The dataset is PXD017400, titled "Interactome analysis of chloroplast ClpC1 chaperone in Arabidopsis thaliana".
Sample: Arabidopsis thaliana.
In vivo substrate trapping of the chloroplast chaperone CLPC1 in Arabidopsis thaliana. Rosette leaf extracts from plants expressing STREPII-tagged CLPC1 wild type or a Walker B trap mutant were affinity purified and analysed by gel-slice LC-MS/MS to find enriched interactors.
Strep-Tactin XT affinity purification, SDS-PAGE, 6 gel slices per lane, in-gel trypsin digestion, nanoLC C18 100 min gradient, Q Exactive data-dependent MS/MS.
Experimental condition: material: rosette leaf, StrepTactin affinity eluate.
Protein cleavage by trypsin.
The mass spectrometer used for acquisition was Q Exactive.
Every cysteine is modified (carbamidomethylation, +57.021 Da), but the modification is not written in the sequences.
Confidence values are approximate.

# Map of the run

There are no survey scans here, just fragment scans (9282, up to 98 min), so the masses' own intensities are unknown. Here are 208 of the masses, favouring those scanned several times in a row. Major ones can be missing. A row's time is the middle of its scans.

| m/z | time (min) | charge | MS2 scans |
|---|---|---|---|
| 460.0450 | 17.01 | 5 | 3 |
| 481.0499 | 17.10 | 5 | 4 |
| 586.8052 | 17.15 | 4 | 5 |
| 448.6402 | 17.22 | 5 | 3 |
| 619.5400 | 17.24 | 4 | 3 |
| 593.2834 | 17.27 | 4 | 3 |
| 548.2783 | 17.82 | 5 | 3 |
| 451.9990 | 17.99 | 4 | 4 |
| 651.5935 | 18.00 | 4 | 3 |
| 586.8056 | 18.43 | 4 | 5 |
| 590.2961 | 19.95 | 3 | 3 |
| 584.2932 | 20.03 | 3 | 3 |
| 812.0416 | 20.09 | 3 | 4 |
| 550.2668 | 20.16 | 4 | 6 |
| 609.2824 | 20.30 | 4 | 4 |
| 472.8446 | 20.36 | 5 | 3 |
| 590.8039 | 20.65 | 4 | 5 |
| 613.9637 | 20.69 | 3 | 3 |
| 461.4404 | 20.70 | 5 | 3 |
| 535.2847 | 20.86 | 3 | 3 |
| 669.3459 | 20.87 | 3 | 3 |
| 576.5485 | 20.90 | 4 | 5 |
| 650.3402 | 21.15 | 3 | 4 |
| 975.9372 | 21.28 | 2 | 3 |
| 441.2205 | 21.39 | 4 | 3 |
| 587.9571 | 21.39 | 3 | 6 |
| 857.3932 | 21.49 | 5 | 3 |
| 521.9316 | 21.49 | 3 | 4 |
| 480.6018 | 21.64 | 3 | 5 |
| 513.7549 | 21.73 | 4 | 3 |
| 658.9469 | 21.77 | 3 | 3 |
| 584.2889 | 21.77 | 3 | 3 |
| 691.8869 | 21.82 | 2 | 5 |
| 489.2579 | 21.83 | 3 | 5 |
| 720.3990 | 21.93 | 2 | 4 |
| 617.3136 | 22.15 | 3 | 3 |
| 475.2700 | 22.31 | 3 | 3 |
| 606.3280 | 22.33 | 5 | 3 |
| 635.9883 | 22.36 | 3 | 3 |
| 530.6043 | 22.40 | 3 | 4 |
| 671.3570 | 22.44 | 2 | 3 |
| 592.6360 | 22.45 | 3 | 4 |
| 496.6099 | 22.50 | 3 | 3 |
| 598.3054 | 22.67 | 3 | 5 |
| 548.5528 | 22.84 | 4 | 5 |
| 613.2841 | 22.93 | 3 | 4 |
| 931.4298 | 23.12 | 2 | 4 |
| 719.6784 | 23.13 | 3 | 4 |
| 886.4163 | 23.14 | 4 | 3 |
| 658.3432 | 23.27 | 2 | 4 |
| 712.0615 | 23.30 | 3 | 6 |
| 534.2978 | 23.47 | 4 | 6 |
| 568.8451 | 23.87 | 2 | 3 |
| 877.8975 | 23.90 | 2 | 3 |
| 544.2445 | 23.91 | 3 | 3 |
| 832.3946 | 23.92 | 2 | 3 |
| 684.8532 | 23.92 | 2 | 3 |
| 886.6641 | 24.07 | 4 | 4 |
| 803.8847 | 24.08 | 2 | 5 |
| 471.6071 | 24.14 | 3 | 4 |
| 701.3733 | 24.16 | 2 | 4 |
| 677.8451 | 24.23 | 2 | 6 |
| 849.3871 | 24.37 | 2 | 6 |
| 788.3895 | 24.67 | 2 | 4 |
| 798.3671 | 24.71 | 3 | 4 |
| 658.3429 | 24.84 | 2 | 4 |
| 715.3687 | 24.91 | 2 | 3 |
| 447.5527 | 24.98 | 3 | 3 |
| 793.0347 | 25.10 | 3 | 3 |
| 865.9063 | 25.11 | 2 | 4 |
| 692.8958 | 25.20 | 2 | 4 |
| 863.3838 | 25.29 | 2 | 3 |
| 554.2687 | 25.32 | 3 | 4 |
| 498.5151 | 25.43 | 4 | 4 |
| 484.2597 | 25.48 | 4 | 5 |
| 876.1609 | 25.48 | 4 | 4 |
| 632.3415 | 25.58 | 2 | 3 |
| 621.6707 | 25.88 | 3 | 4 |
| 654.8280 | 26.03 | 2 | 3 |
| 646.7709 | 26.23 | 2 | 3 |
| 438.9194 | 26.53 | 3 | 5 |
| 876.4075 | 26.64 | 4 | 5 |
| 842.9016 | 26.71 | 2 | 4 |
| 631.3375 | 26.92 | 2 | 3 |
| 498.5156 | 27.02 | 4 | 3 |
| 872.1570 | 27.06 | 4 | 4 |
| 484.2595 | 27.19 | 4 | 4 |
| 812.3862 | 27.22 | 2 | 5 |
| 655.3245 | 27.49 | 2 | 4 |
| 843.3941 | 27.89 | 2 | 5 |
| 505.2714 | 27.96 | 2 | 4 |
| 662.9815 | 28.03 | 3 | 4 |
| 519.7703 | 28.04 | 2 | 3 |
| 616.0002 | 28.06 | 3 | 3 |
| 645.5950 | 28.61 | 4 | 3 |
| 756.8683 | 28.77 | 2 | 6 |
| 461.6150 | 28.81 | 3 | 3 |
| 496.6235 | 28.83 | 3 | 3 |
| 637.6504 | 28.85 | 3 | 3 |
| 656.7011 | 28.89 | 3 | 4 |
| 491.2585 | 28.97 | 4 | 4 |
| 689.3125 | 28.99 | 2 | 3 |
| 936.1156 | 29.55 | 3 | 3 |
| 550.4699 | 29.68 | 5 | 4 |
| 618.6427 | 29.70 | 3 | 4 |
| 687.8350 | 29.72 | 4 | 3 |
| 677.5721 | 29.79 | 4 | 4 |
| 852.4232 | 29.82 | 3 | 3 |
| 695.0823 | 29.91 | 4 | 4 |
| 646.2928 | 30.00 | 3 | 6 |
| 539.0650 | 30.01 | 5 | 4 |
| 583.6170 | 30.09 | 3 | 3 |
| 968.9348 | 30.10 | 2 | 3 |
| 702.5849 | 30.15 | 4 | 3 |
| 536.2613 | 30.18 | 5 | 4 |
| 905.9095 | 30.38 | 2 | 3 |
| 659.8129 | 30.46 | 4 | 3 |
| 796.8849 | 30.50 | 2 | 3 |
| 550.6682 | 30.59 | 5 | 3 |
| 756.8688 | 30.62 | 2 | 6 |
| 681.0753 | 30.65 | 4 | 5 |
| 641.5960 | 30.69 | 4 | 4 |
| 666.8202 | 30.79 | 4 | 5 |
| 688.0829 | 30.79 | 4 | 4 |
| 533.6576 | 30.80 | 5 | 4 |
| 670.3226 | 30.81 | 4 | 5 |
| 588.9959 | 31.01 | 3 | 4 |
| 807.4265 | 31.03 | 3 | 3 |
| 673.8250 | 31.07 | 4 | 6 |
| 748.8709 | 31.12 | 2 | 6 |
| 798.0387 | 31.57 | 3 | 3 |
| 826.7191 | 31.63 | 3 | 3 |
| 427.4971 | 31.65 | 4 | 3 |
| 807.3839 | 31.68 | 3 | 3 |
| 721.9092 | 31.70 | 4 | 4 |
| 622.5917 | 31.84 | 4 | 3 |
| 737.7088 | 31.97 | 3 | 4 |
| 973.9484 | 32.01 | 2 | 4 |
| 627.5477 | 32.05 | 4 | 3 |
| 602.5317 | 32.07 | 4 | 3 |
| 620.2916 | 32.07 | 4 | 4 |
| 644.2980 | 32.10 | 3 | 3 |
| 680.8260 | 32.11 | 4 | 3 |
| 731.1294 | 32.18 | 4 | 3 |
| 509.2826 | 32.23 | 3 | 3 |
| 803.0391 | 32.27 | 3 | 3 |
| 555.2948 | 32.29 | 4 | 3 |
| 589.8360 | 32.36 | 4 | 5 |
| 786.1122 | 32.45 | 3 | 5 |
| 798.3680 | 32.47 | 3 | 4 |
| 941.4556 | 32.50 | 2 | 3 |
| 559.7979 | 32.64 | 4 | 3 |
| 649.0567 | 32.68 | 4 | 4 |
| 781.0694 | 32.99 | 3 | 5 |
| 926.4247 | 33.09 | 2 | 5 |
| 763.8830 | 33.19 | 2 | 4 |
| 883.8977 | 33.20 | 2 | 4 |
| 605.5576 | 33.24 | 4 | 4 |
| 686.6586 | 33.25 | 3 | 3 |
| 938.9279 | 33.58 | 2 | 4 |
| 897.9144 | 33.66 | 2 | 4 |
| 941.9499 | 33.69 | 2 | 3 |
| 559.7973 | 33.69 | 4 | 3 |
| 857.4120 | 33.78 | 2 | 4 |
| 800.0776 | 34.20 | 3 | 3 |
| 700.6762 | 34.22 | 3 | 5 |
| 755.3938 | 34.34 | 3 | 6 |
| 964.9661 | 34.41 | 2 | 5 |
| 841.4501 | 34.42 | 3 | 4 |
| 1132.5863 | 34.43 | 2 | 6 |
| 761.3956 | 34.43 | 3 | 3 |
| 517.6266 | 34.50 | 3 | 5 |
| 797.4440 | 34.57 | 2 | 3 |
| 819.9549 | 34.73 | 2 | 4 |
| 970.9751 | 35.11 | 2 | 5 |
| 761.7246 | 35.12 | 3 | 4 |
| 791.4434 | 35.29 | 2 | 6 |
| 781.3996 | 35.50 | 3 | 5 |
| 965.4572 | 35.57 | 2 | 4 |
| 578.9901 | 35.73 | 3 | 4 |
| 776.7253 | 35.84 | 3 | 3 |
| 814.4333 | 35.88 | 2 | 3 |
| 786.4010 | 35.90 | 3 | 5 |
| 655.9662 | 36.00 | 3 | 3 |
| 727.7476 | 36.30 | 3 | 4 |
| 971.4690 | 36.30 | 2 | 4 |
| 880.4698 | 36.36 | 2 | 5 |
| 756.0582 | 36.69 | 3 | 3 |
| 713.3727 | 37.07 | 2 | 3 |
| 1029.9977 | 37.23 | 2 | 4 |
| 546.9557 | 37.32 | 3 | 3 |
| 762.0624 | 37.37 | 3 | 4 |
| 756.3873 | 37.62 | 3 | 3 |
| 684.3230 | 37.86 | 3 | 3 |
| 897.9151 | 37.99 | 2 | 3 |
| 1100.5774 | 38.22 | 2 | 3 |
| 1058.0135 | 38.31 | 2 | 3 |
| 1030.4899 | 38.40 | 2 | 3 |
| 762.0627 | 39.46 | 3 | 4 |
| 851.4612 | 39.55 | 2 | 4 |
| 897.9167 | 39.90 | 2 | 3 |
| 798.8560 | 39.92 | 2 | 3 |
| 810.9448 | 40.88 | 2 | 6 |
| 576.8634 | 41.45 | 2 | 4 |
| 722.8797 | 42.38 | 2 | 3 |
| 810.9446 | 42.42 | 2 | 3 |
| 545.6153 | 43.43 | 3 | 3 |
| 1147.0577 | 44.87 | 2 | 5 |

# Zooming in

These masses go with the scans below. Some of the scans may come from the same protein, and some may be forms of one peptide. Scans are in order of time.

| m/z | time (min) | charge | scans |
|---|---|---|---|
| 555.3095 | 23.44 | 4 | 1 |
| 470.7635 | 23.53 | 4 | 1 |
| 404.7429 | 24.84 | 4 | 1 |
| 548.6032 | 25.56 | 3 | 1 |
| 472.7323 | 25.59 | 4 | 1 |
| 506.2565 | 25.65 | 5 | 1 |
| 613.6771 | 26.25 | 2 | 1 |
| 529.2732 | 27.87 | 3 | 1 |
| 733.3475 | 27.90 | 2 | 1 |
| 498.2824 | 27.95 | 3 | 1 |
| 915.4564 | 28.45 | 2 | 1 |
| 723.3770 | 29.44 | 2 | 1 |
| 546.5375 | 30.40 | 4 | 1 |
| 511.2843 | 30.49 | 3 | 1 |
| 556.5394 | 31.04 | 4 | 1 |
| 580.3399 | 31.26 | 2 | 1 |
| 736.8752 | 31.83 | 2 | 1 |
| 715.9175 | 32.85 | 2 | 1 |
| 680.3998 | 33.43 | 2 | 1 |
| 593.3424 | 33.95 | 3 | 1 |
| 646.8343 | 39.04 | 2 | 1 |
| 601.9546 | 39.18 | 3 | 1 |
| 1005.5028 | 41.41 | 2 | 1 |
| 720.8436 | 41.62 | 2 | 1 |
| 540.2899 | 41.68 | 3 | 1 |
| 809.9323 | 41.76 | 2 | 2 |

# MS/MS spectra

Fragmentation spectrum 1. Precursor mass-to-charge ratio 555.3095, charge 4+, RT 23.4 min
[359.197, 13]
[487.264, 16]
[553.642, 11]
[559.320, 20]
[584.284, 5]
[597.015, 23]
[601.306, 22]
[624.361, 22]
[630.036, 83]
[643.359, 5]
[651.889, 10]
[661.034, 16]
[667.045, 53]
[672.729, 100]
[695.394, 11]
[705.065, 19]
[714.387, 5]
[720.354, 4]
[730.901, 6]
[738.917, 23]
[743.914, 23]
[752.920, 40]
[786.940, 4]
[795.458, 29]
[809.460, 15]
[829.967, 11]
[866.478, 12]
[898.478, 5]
Fragment annotation:
  487.264 y4
  559.320 y15^3
  584.284 y5-17
  597.015 y16^3
  601.306 y5
  630.036 y17^3
  672.729 y18^3
  714.387 y6
  743.914 b14-18^2
  752.920 b14^2
  809.460 b15^2
  829.967 y15-17^2
  866.478 b16^2
  898.478 y8
Peptide candidates:
* DSQVIPIRRPGTPSLNQSPR (very likely)
Source protein: Coatomer subunit alpha-2 (At2g21390, Q9SJT9) (or a close relative)

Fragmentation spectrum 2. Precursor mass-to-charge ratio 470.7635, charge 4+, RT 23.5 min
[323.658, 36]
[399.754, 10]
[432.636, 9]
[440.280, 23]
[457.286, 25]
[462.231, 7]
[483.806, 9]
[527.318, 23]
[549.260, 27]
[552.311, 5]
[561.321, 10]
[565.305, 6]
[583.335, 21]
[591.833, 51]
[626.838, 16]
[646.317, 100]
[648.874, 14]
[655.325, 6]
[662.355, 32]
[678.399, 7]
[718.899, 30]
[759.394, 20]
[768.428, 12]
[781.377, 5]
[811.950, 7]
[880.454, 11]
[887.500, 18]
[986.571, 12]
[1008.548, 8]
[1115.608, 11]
Fragment annotation:
  323.658 y6^2
  462.231 y4
  549.260 y5
  552.311 b11-18^2
  561.321 b11^2
  626.838 y11^2
  646.317 y6
  662.355 y12^2
  718.899 y13^2
  759.394 y7
  768.428 y14^2
  811.950 y15^2
  887.500 y8
  986.571 y9
  1115.608 y10
Peptide candidates:
* IGSSVIAHEVKLPSGETR (near certain)
Source protein: Acetyl-CoA carboxylase 2 (ACC2, F4I1L3)

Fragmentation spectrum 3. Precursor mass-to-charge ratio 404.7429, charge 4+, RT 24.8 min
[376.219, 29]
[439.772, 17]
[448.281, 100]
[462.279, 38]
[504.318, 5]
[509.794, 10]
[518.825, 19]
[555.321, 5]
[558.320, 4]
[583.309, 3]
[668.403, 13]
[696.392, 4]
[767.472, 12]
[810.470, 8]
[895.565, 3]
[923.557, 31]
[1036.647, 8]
Fragment annotation: nothing assigned
Peptide candidates: none found

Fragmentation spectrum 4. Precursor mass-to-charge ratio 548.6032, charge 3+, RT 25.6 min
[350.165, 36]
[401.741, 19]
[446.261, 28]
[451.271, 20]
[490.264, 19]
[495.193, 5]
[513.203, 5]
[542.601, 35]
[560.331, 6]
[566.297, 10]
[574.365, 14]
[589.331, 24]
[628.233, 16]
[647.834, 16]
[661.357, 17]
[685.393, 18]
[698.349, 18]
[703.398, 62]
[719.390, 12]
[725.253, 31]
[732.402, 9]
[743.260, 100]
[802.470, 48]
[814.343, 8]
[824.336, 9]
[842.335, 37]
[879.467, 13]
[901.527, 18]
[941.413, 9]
Fragment annotation:
  401.741 y7^2
  446.261 y4
  451.271 y8^2
  495.193 b4-18
  513.203 b4
  542.601 precursor-18^3
  566.297 y10^2
  574.365 y5
  628.233 b5
  647.834 y11^2
  685.393 y6-18
  698.349 y12^2
  703.398 y6
  725.253 b6-18
  743.260 b6
  802.470 y7
  824.336 b7-18
  842.335 b7
  901.527 y8
  941.413 b8
Peptide candidates:
* (pyro)-QHTYDDVVEKVAEK (near certain)
Source protein: Ubiquitin C-terminal hydrolase 12 (UBP12, Q9FPT1)

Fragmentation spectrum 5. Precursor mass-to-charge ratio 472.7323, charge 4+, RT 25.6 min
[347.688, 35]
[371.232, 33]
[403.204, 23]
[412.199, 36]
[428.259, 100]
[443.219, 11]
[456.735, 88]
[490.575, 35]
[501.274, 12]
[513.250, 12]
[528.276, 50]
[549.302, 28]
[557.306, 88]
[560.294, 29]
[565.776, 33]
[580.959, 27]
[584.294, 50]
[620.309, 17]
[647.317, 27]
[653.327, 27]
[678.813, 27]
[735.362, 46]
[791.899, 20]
Fragment annotation:
  347.688 y6^2
  403.204 y7-18^2
  412.199 y7^2
  428.259 y4
  490.575 y12^3
  528.276 y13^3
  557.306 y5
  580.959 y15^3
  647.317 b6
  678.813 y11^2
  735.362 y12^2
  791.899 y13^2
Peptide candidates:
* M(ox)GTLIDRFDEHEGPVR (near certain)
Source protein: Coatomer subunit alpha-2 (At2g21390, Q9SJT9) (or a close relative)

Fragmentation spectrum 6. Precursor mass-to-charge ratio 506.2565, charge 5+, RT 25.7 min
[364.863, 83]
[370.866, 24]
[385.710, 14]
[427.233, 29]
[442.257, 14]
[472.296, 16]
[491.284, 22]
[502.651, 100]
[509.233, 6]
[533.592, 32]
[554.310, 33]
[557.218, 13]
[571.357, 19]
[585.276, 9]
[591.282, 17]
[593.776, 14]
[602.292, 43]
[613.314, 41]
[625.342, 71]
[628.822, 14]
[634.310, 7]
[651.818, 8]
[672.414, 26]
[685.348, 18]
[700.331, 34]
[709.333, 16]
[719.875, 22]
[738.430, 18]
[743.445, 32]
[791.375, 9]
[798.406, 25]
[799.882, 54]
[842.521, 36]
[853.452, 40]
Fragment annotation:
  370.866 y9^3
  427.233 y7^2
  491.284 y8^2
  502.651 precursor-18^5
  533.592 y13^3
  554.310 y4
  557.218 b5-18
  593.776 b10-17^2
  602.292 b10^2
  613.314 y10^2
  625.342 y5
  651.818 b11^2
  700.331 b12-18^2
  709.333 b12^2
  719.875 y12^2
  738.430 y6
  791.375 y13-17^2
  798.406 b7-18
  799.882 y13^2
  853.452 y7
Peptide candidates:
* ESDKDKIICNVDEKDIAEHLR (near certain)
Source protein: Ubiquitin C-terminal hydrolase 12 (UBP12, Q9FPT1) (or a close relative)

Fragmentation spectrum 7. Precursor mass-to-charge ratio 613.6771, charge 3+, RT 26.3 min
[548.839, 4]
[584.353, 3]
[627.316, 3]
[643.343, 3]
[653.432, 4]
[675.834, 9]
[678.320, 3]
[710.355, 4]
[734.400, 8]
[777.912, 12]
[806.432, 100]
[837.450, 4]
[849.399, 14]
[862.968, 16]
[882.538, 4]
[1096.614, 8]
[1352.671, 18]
Fragment annotation:
  584.353 y12^2
  710.355 b15-17^2
  734.400 y15^2
  777.912 y16^2
  806.432 y17^2
  837.450 b18-18^2
  862.968 y18^2
Peptide candidates:
* LLGSGNEAPVRAEAAAALK isolated at M+1 (very likely)
Source protein: Protein CELLULOSE SYNTHASE INTERACTIVE 1 (CSI1, F4IIM1)

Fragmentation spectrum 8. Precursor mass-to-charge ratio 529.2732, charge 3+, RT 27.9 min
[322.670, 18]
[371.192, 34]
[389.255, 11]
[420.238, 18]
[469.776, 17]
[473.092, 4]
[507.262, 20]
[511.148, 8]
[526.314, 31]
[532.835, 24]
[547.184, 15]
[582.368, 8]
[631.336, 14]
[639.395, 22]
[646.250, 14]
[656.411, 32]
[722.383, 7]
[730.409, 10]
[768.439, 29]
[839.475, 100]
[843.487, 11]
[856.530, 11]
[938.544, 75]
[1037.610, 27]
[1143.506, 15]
Fragment annotation:
  389.255 y3
  420.238 y7^2
  469.776 y8^2
  526.314 y4
  639.395 y5
  768.439 y6
  839.475 y7
  938.544 y8
  1037.610 y9
Peptide candidates:
* MSNSEVVAEIHTLR (near certain)
Source protein: Acetyl-CoA carboxylase 2 (ACC2, F4I1L3)

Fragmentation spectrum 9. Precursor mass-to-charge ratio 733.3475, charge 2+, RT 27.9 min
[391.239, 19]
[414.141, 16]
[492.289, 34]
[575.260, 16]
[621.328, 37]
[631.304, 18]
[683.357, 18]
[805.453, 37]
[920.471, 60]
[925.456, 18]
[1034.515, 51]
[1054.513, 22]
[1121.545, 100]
Fragment annotation:
  391.239 y3
  492.289 y4
  621.328 y5
  631.304 y12-18^2
  805.453 y7
  920.471 y8
  1034.515 y9
  1121.545 y10
Peptide candidates:
* EGSASNDAIETMIK (near certain)
Source protein: Protein CELLULOSE SYNTHASE INTERACTIVE 1 (CSI1, F4IIM1)

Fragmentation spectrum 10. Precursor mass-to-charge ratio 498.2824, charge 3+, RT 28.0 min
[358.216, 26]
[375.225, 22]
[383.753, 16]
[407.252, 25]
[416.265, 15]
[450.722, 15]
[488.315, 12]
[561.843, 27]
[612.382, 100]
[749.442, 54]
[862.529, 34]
Fragment annotation:
  358.216 int PFI
  375.225 y7^2
  407.252 y11^3
  416.265 y4
  488.315 y9^2
  561.843 y10^2
  612.382 y6
  749.442 y7
  862.529 y8
Peptide candidates:
* SGEPFIIHPVAVAR (very likely)
Source protein: Putative GTP diphosphokinase RSH1, chloroplastic (RSH1, F4JHA2)

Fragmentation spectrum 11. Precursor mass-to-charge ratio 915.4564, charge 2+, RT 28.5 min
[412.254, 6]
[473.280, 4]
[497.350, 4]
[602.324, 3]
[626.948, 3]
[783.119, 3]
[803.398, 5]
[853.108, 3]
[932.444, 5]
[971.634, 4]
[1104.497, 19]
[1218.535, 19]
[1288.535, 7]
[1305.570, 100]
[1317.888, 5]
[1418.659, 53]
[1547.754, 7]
Fragment annotation:
  412.254 b4
  473.280 y4
  602.324 y5
  803.398 y7
  932.444 y8
  1104.497 y10
  1218.535 y11
  1288.535 y12-17
  1305.570 y12
  1418.659 y13
Peptide candidates:
* GLLQISNGDESNENIAR (near certain)
Source protein: Bifunctional fucokinase/GDP-fucose pyrophosphorylase (FKGP, Q9LNJ9)

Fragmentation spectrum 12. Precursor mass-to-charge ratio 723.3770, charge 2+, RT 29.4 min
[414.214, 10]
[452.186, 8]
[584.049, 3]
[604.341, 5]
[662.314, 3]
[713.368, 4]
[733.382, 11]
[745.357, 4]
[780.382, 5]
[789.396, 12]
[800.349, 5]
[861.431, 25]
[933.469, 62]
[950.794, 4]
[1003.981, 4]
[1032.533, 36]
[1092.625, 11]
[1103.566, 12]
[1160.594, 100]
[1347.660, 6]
Fragment annotation:
  414.214 b4
  604.341 y6
  713.368 b7
  733.382 y7
  933.469 y9
  1032.533 y10
  1103.566 y11
  1160.594 y12
Peptide candidates:
* VWGAVAEETASAVR (very likely)
Source protein: Bifunctional fucokinase/GDP-fucose pyrophosphorylase (FKGP, Q9LNJ9)

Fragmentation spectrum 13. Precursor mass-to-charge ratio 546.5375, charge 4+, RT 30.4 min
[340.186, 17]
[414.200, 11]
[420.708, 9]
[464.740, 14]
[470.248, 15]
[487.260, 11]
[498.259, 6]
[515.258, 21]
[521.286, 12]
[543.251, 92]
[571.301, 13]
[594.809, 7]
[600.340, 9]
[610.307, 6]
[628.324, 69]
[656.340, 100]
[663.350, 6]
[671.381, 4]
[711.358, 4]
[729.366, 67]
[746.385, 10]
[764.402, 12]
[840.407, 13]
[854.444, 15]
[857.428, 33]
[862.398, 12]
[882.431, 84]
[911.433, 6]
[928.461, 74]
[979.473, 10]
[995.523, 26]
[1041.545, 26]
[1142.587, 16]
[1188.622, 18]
Fragment annotation:
  340.186 int ELP
  420.708 y8-17^2
  464.740 y9^2
  470.248 y4
  487.260 int PELF
  498.259 b8^2
  515.258 a4
  543.251 b4
  571.301 y5
  594.809 y11^2
  600.340 int PELFL
  610.307 y6-18
  628.324 y6
  656.340 b5
  671.381 int PELFLA
  711.358 y7-18
  729.366 y7
  764.402 y14^2
  840.407 y8-17
  854.444 a7
  857.428 y8
  882.431 b7
  911.433 y9-17
  928.461 y9
  995.523 b8
  1041.545 y10
  1142.587 b9
  1188.622 y11
Peptide candidates:
* RQEELPELFLAQTGTGTHR (near certain)
Source protein: Pentatricopeptide repeat-containing protein At5g46580, chloroplastic (At5g46580, Q9LS25)

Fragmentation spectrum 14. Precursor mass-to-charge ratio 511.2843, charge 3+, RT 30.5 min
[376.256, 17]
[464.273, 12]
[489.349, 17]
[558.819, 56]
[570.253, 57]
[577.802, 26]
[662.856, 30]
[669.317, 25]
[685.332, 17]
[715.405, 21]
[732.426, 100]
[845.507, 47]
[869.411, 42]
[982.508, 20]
Fragment annotation:
  376.256 y3
  464.273 y8-17^2
  489.349 y4
  558.819 y10^2
  570.253 b6-18
  669.317 b7-18
  715.405 y6-17
  732.426 y6
  845.507 y7
Peptide candidates:
* QSTVGDVINELKTK (very likely)
Source protein: Ubiquitin C-terminal hydrolase 12 (UBP12, Q9FPT1) (or a close relative)

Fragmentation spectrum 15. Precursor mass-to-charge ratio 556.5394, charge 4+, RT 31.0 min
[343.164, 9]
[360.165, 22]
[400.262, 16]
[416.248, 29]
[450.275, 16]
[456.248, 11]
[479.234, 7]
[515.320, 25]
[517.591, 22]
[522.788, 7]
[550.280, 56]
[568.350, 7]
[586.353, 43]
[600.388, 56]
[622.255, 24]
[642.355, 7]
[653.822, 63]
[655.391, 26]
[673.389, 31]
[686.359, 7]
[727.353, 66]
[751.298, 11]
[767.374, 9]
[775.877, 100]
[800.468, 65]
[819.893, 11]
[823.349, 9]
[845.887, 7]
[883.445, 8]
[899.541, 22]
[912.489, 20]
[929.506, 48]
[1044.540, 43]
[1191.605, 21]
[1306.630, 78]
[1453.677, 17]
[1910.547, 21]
Fragment annotation:
  400.262 y3
  416.248 b4
  456.248 y8-18^2
  515.320 b5
  517.591 y13^3
  568.350 b6-18
  586.353 b6
  600.388 y5
  622.255 int PFDFD
  653.822 y11^2
  673.389 b7
  727.353 y12^2
  751.298 int PFDFDE
  767.374 y13-17^2
  775.877 y13^2
  800.468 y7
  912.489 y8-17
  929.506 y8
  1044.540 y9
  1191.605 y10
  1306.630 y11
  1453.677 y12
Peptide candidates:
* KTSVVASPFDFDEAESLRPK (near certain)
Source protein: Acetyl-CoA carboxylase 2 (ACC2, F4I1L3)

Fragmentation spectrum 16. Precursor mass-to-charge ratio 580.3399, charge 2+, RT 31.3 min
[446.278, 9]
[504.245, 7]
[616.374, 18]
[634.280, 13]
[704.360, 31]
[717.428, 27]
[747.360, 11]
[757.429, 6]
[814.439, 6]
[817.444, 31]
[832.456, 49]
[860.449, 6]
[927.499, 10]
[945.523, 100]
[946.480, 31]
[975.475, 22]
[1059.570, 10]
Fragment annotation:
  446.278 y4
  616.374 y6
  717.428 y7
  814.439 y8-18
  832.456 y8
  945.523 y9
Peptide candidates:
* TLLDTGIISAR (near certain)
Source protein: Bifunctional fucokinase/GDP-fucose pyrophosphorylase (FKGP, Q9LNJ9)

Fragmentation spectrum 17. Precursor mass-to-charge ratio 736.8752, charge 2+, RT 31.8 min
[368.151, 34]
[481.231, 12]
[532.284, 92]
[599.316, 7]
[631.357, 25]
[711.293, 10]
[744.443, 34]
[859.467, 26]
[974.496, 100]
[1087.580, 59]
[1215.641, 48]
Fragment annotation:
  532.284 y4
  599.316 y10-18^2
  631.357 y5
  711.293 b6-18
  744.443 y6
  859.467 y7
  974.496 y8
  1087.580 y9
  1215.641 y10
Peptide candidates:
* EQQIDDLVPYPR (near certain)
Source protein: Acetyl-CoA carboxylase 2 (ACC2, F4I1L3)

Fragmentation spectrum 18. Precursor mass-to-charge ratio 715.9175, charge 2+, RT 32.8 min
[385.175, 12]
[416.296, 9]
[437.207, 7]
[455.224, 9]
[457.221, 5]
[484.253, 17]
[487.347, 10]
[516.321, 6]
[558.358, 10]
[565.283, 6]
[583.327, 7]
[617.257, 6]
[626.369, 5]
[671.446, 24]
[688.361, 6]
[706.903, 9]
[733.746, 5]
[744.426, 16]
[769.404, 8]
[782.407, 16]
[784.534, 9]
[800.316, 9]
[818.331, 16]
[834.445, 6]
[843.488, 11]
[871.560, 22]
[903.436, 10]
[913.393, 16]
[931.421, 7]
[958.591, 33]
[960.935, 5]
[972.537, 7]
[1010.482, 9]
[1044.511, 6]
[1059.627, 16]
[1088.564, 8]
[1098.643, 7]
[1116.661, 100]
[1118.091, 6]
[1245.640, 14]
Fragment annotation:
  455.224 b6-18
  558.358 y6
  671.446 y7
  706.903 precursor-18^2
  784.534 y8
  871.560 y9
  958.591 y10
  1059.627 y11
  1098.643 y12-18
  1116.661 y12
Peptide candidates:
* GSGLGTSSILAAAVVK (very likely)
Source protein: Bifunctional fucokinase/GDP-fucose pyrophosphorylase (FKGP, Q9LNJ9)

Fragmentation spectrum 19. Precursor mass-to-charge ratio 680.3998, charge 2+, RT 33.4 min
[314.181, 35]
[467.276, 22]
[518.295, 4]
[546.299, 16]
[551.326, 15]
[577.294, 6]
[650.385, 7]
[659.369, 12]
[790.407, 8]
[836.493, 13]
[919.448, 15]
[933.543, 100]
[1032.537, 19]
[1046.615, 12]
Fragment annotation:
  467.276 y8^2
  551.326 y4
  650.385 y5
  836.493 y7
  933.543 y8
  1046.615 y9
Peptide candidates:
* EAILPSVVYIQK (very likely)
Source protein: Gb|AAD26879.1 (Q9FG63)

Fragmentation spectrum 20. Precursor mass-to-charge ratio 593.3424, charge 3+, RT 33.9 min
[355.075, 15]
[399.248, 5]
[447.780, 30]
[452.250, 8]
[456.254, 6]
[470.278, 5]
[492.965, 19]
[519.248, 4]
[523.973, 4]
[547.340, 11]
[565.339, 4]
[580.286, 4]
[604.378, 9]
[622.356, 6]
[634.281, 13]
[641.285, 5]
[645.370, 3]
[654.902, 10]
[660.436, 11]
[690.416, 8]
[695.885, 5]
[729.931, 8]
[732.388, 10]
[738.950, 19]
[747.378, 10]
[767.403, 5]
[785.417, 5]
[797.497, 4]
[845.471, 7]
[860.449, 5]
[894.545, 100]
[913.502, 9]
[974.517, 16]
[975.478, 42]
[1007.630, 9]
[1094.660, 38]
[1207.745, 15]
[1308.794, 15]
Fragment annotation:
  399.248 y7^2
  447.780 y8^2
  492.965 y14^3
  547.340 y5
  604.378 y11^2
  654.902 y12^2
  660.436 y6
  690.416 y13^2
  729.931 y14-18^2
  738.950 y14^2
  797.497 y7
  845.471 y16-17^2
  894.545 y8
  1007.630 y9
  1094.660 y10
  1207.745 y11
  1308.794 y12
Peptide candidates:
* ATEPATLSIPHLVTSLK (near certain)
Source protein: Protein CELLULOSE SYNTHASE INTERACTIVE 1 (CSI1, F4IIM1)

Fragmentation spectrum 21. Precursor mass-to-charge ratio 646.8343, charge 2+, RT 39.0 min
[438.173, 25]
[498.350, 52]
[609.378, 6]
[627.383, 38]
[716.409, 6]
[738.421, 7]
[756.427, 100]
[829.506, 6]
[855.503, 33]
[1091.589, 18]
Fragment annotation:
  438.173 b3
  609.378 y5-18
  627.383 y5
  738.421 y6-18
  756.427 y6
  855.503 y7
Peptide candidates:
* (pyro)-QYYVEEPLLR (very likely)
Source protein: Acetyl-CoA carboxylase 2 (ACC2, F4I1L3) (or a close relative)

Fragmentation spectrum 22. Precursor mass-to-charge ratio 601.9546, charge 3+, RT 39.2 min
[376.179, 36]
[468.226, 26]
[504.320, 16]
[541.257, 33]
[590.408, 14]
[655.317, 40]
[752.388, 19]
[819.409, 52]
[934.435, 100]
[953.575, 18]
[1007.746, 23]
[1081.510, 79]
Fragment annotation:
  541.257 y9^2
  655.317 y11^2
  819.409 y7
  934.435 y8
  1081.510 y9
Peptide candidates:
* SM(ox)FLDLFS(fo)GSHSYLR (long shot)
Source protein: Coatomer subunit alpha-2 (At2g21390, Q9SJT9), if the peptide is right

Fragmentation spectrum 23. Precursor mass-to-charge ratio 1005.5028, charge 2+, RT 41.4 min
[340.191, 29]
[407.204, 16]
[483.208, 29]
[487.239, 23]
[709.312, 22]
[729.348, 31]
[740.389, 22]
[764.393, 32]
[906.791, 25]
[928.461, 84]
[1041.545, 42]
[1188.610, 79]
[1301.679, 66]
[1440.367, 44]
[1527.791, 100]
Against scan 13, the neutral mass is about 173.13 Da lighter. The peaks in common include that scan's y9, y10, y11 and y14^2. Moved by the same mass: scan 13's b5 to 483.208 (b4 here), b7 to 709.312 (b6 here).
Fragment annotation:
  483.208 b4
  709.312 b6
  764.393 y14^2
  928.461 y9
  1041.545 y10
  1188.610 y11
  1301.679 y12
  1527.791 y14
Peptide candidates:
* (pyro)-QEELPELFLAQTGTGTHR (very likely)
Source protein: Pentatricopeptide repeat-containing protein At5g46580, chloroplastic (At5g46580, Q9LS25)

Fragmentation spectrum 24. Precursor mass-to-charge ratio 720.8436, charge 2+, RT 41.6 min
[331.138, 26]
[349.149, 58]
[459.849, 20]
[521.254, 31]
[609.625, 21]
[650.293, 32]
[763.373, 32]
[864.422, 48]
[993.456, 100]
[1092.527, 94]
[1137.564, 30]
Fragment annotation:
  331.138 b3-18
  349.149 b3
  521.254 y4
  650.293 y5
  763.373 y6
  864.422 y7
  993.456 y8
  1092.527 y9
Peptide candidates:
* NSFVETLEGW(diox)AR (very likely)
Source protein: Acetyl-CoA carboxylase 2 (ACC2, F4I1L3)

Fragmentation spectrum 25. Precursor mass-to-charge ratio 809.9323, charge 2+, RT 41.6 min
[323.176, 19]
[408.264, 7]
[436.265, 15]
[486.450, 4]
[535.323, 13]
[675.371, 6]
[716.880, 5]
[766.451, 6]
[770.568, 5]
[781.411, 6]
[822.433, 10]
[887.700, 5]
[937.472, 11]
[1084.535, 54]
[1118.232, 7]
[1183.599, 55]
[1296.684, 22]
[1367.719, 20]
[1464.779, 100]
Fragment annotation:
  323.176 b4
  535.323 b6
  675.371 y6
  781.411 y14^2
  822.433 y7
  937.472 y8
  1084.535 y9
  1183.599 y10
  1296.684 y11
  1367.719 y12
  1464.779 y13
Peptide candidates:
* GPPALVFDFSQLEAK (near certain)
Source protein: Coatomer subunit alpha-2 (At2g21390, Q9SJT9)

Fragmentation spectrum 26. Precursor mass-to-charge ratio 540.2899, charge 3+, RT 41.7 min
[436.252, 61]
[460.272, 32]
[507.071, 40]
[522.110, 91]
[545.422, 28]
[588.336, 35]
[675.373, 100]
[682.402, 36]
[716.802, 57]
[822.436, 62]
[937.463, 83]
Same neutral mass as scan 25, in a different charge state and at about the same time. Shared peaks include scan 25's y6, y7 and y8.
Fragment annotation:
  436.252 b5
  460.272 y4
  588.336 y5
  675.373 y6
  682.402 b7
  822.436 y7
  937.463 y8
Peptide candidates:
* GPPALVFDFSQLEAK (very likely)
Source protein: Coatomer subunit alpha-2 (At2g21390, Q9SJT9)

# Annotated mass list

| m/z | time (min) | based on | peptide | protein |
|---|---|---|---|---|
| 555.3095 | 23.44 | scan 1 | DSQVIPIRRPGTPSLNQSPR | At2g21390 (or a close relative) |
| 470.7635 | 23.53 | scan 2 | IGSSVIAHEVKLPSGETR | ACC2 |
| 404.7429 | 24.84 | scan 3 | unknown | - |
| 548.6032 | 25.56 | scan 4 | (pyro)-QHTYDDVVEKVAEK | UBP12 |
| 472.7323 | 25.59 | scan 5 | M(ox)GTLIDRFDEHEGPVR | At2g21390 (or a close relative) |
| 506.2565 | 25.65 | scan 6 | ESDKDKIICNVDEKDIAEHLR | UBP12 (or a close relative) |
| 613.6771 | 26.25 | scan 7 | LLGSGNEAPVRAEAAAALK isolated at M+1 | CSI1 |
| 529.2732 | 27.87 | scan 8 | MSNSEVVAEIHTLR | ACC2 |
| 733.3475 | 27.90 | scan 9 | EGSASNDAIETMIK | CSI1 |
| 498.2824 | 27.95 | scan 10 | SGEPFIIHPVAVAR | RSH1 |
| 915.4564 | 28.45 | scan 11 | GLLQISNGDESNENIAR | FKGP |
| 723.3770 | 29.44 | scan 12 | VWGAVAEETASAVR | FKGP |
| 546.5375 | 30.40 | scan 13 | RQEELPELFLAQTGTGTHR | At5g46580 |
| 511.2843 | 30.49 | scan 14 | QSTVGDVINELKTK | UBP12 (or a close relative) |
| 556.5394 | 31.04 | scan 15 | KTSVVASPFDFDEAESLRPK | ACC2 |
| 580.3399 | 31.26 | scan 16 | TLLDTGIISAR | FKGP |
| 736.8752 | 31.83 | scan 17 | EQQIDDLVPYPR | ACC2 |
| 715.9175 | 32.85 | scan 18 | GSGLGTSSILAAAVVK | FKGP |
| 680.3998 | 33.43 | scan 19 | EAILPSVVYIQK | Gb|AAD26879.1 (Q9FG63) |
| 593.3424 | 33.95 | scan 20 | ATEPATLSIPHLVTSLK | CSI1 |
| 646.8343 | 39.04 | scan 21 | (pyro)-QYYVEEPLLR | ACC2 (or a close relative) |
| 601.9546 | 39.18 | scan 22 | SM(ox)FLDLFS(fo)GSHSYLR (only a guess) | At2g21390, if the peptide is right |
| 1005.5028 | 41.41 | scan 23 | (pyro)-QEELPELFLAQTGTGTHR | At5g46580 |
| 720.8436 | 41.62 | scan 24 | NSFVETLEGW(diox)AR | ACC2 |
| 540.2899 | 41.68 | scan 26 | GPPALVFDFSQLEAK | At2g21390 |
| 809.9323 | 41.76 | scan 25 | GPPALVFDFSQLEAK | At2g21390 |

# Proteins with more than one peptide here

- Scans 1, 5, 25 and 26: 3 peptides of Coatomer subunit alpha-2 (At2g21390, Q9SJT9). These scans cover residues 40-55, 350-369 and 992-1006 of its 1218 residues. 2 of the peptides could also come from a close relative. Scan 22 may belong here too.
- Scans 2, 8, 15, 17, 21 and 24: 6 peptides of Acetyl-CoA carboxylase 2 (ACC2, F4I1L3). These scans cover residues 510-529, 724-737, 1351-1360, 1479-1490, 1780-1797 and 1973-1984 of its 2355 residues. 1 of the peptides could also come from a close relative.
- Scans 4, 6 and 14: 3 peptides of Ubiquitin C-terminal hydrolase 12 (UBP12, Q9FPT1). These scans cover residues 524-544, 824-837 and 925-938 of its 1116 residues. 2 of the peptides could also come from a close relative.
- Scans 7, 9 and 20: 3 peptides of Protein CELLULOSE SYNTHASE INTERACTIVE 1 (CSI1, F4IIM1). These scans cover residues 286-304, 650-663 and 1947-1963 of its 2150 residues.
- Scans 11, 12, 16 and 18: 4 peptides of Bifunctional fucokinase/GDP-fucose pyrophosphorylase (FKGP, Q9LNJ9). These scans cover residues 269-279, 668-681 and 828-860 of its 1055 residues.
- Scans 13 and 23: 2 peptides of Pentatricopeptide repeat-containing protein At5g46580, chloroplastic (At5g46580, Q9LS25). These scans cover residues 641-659 of its 711 residues.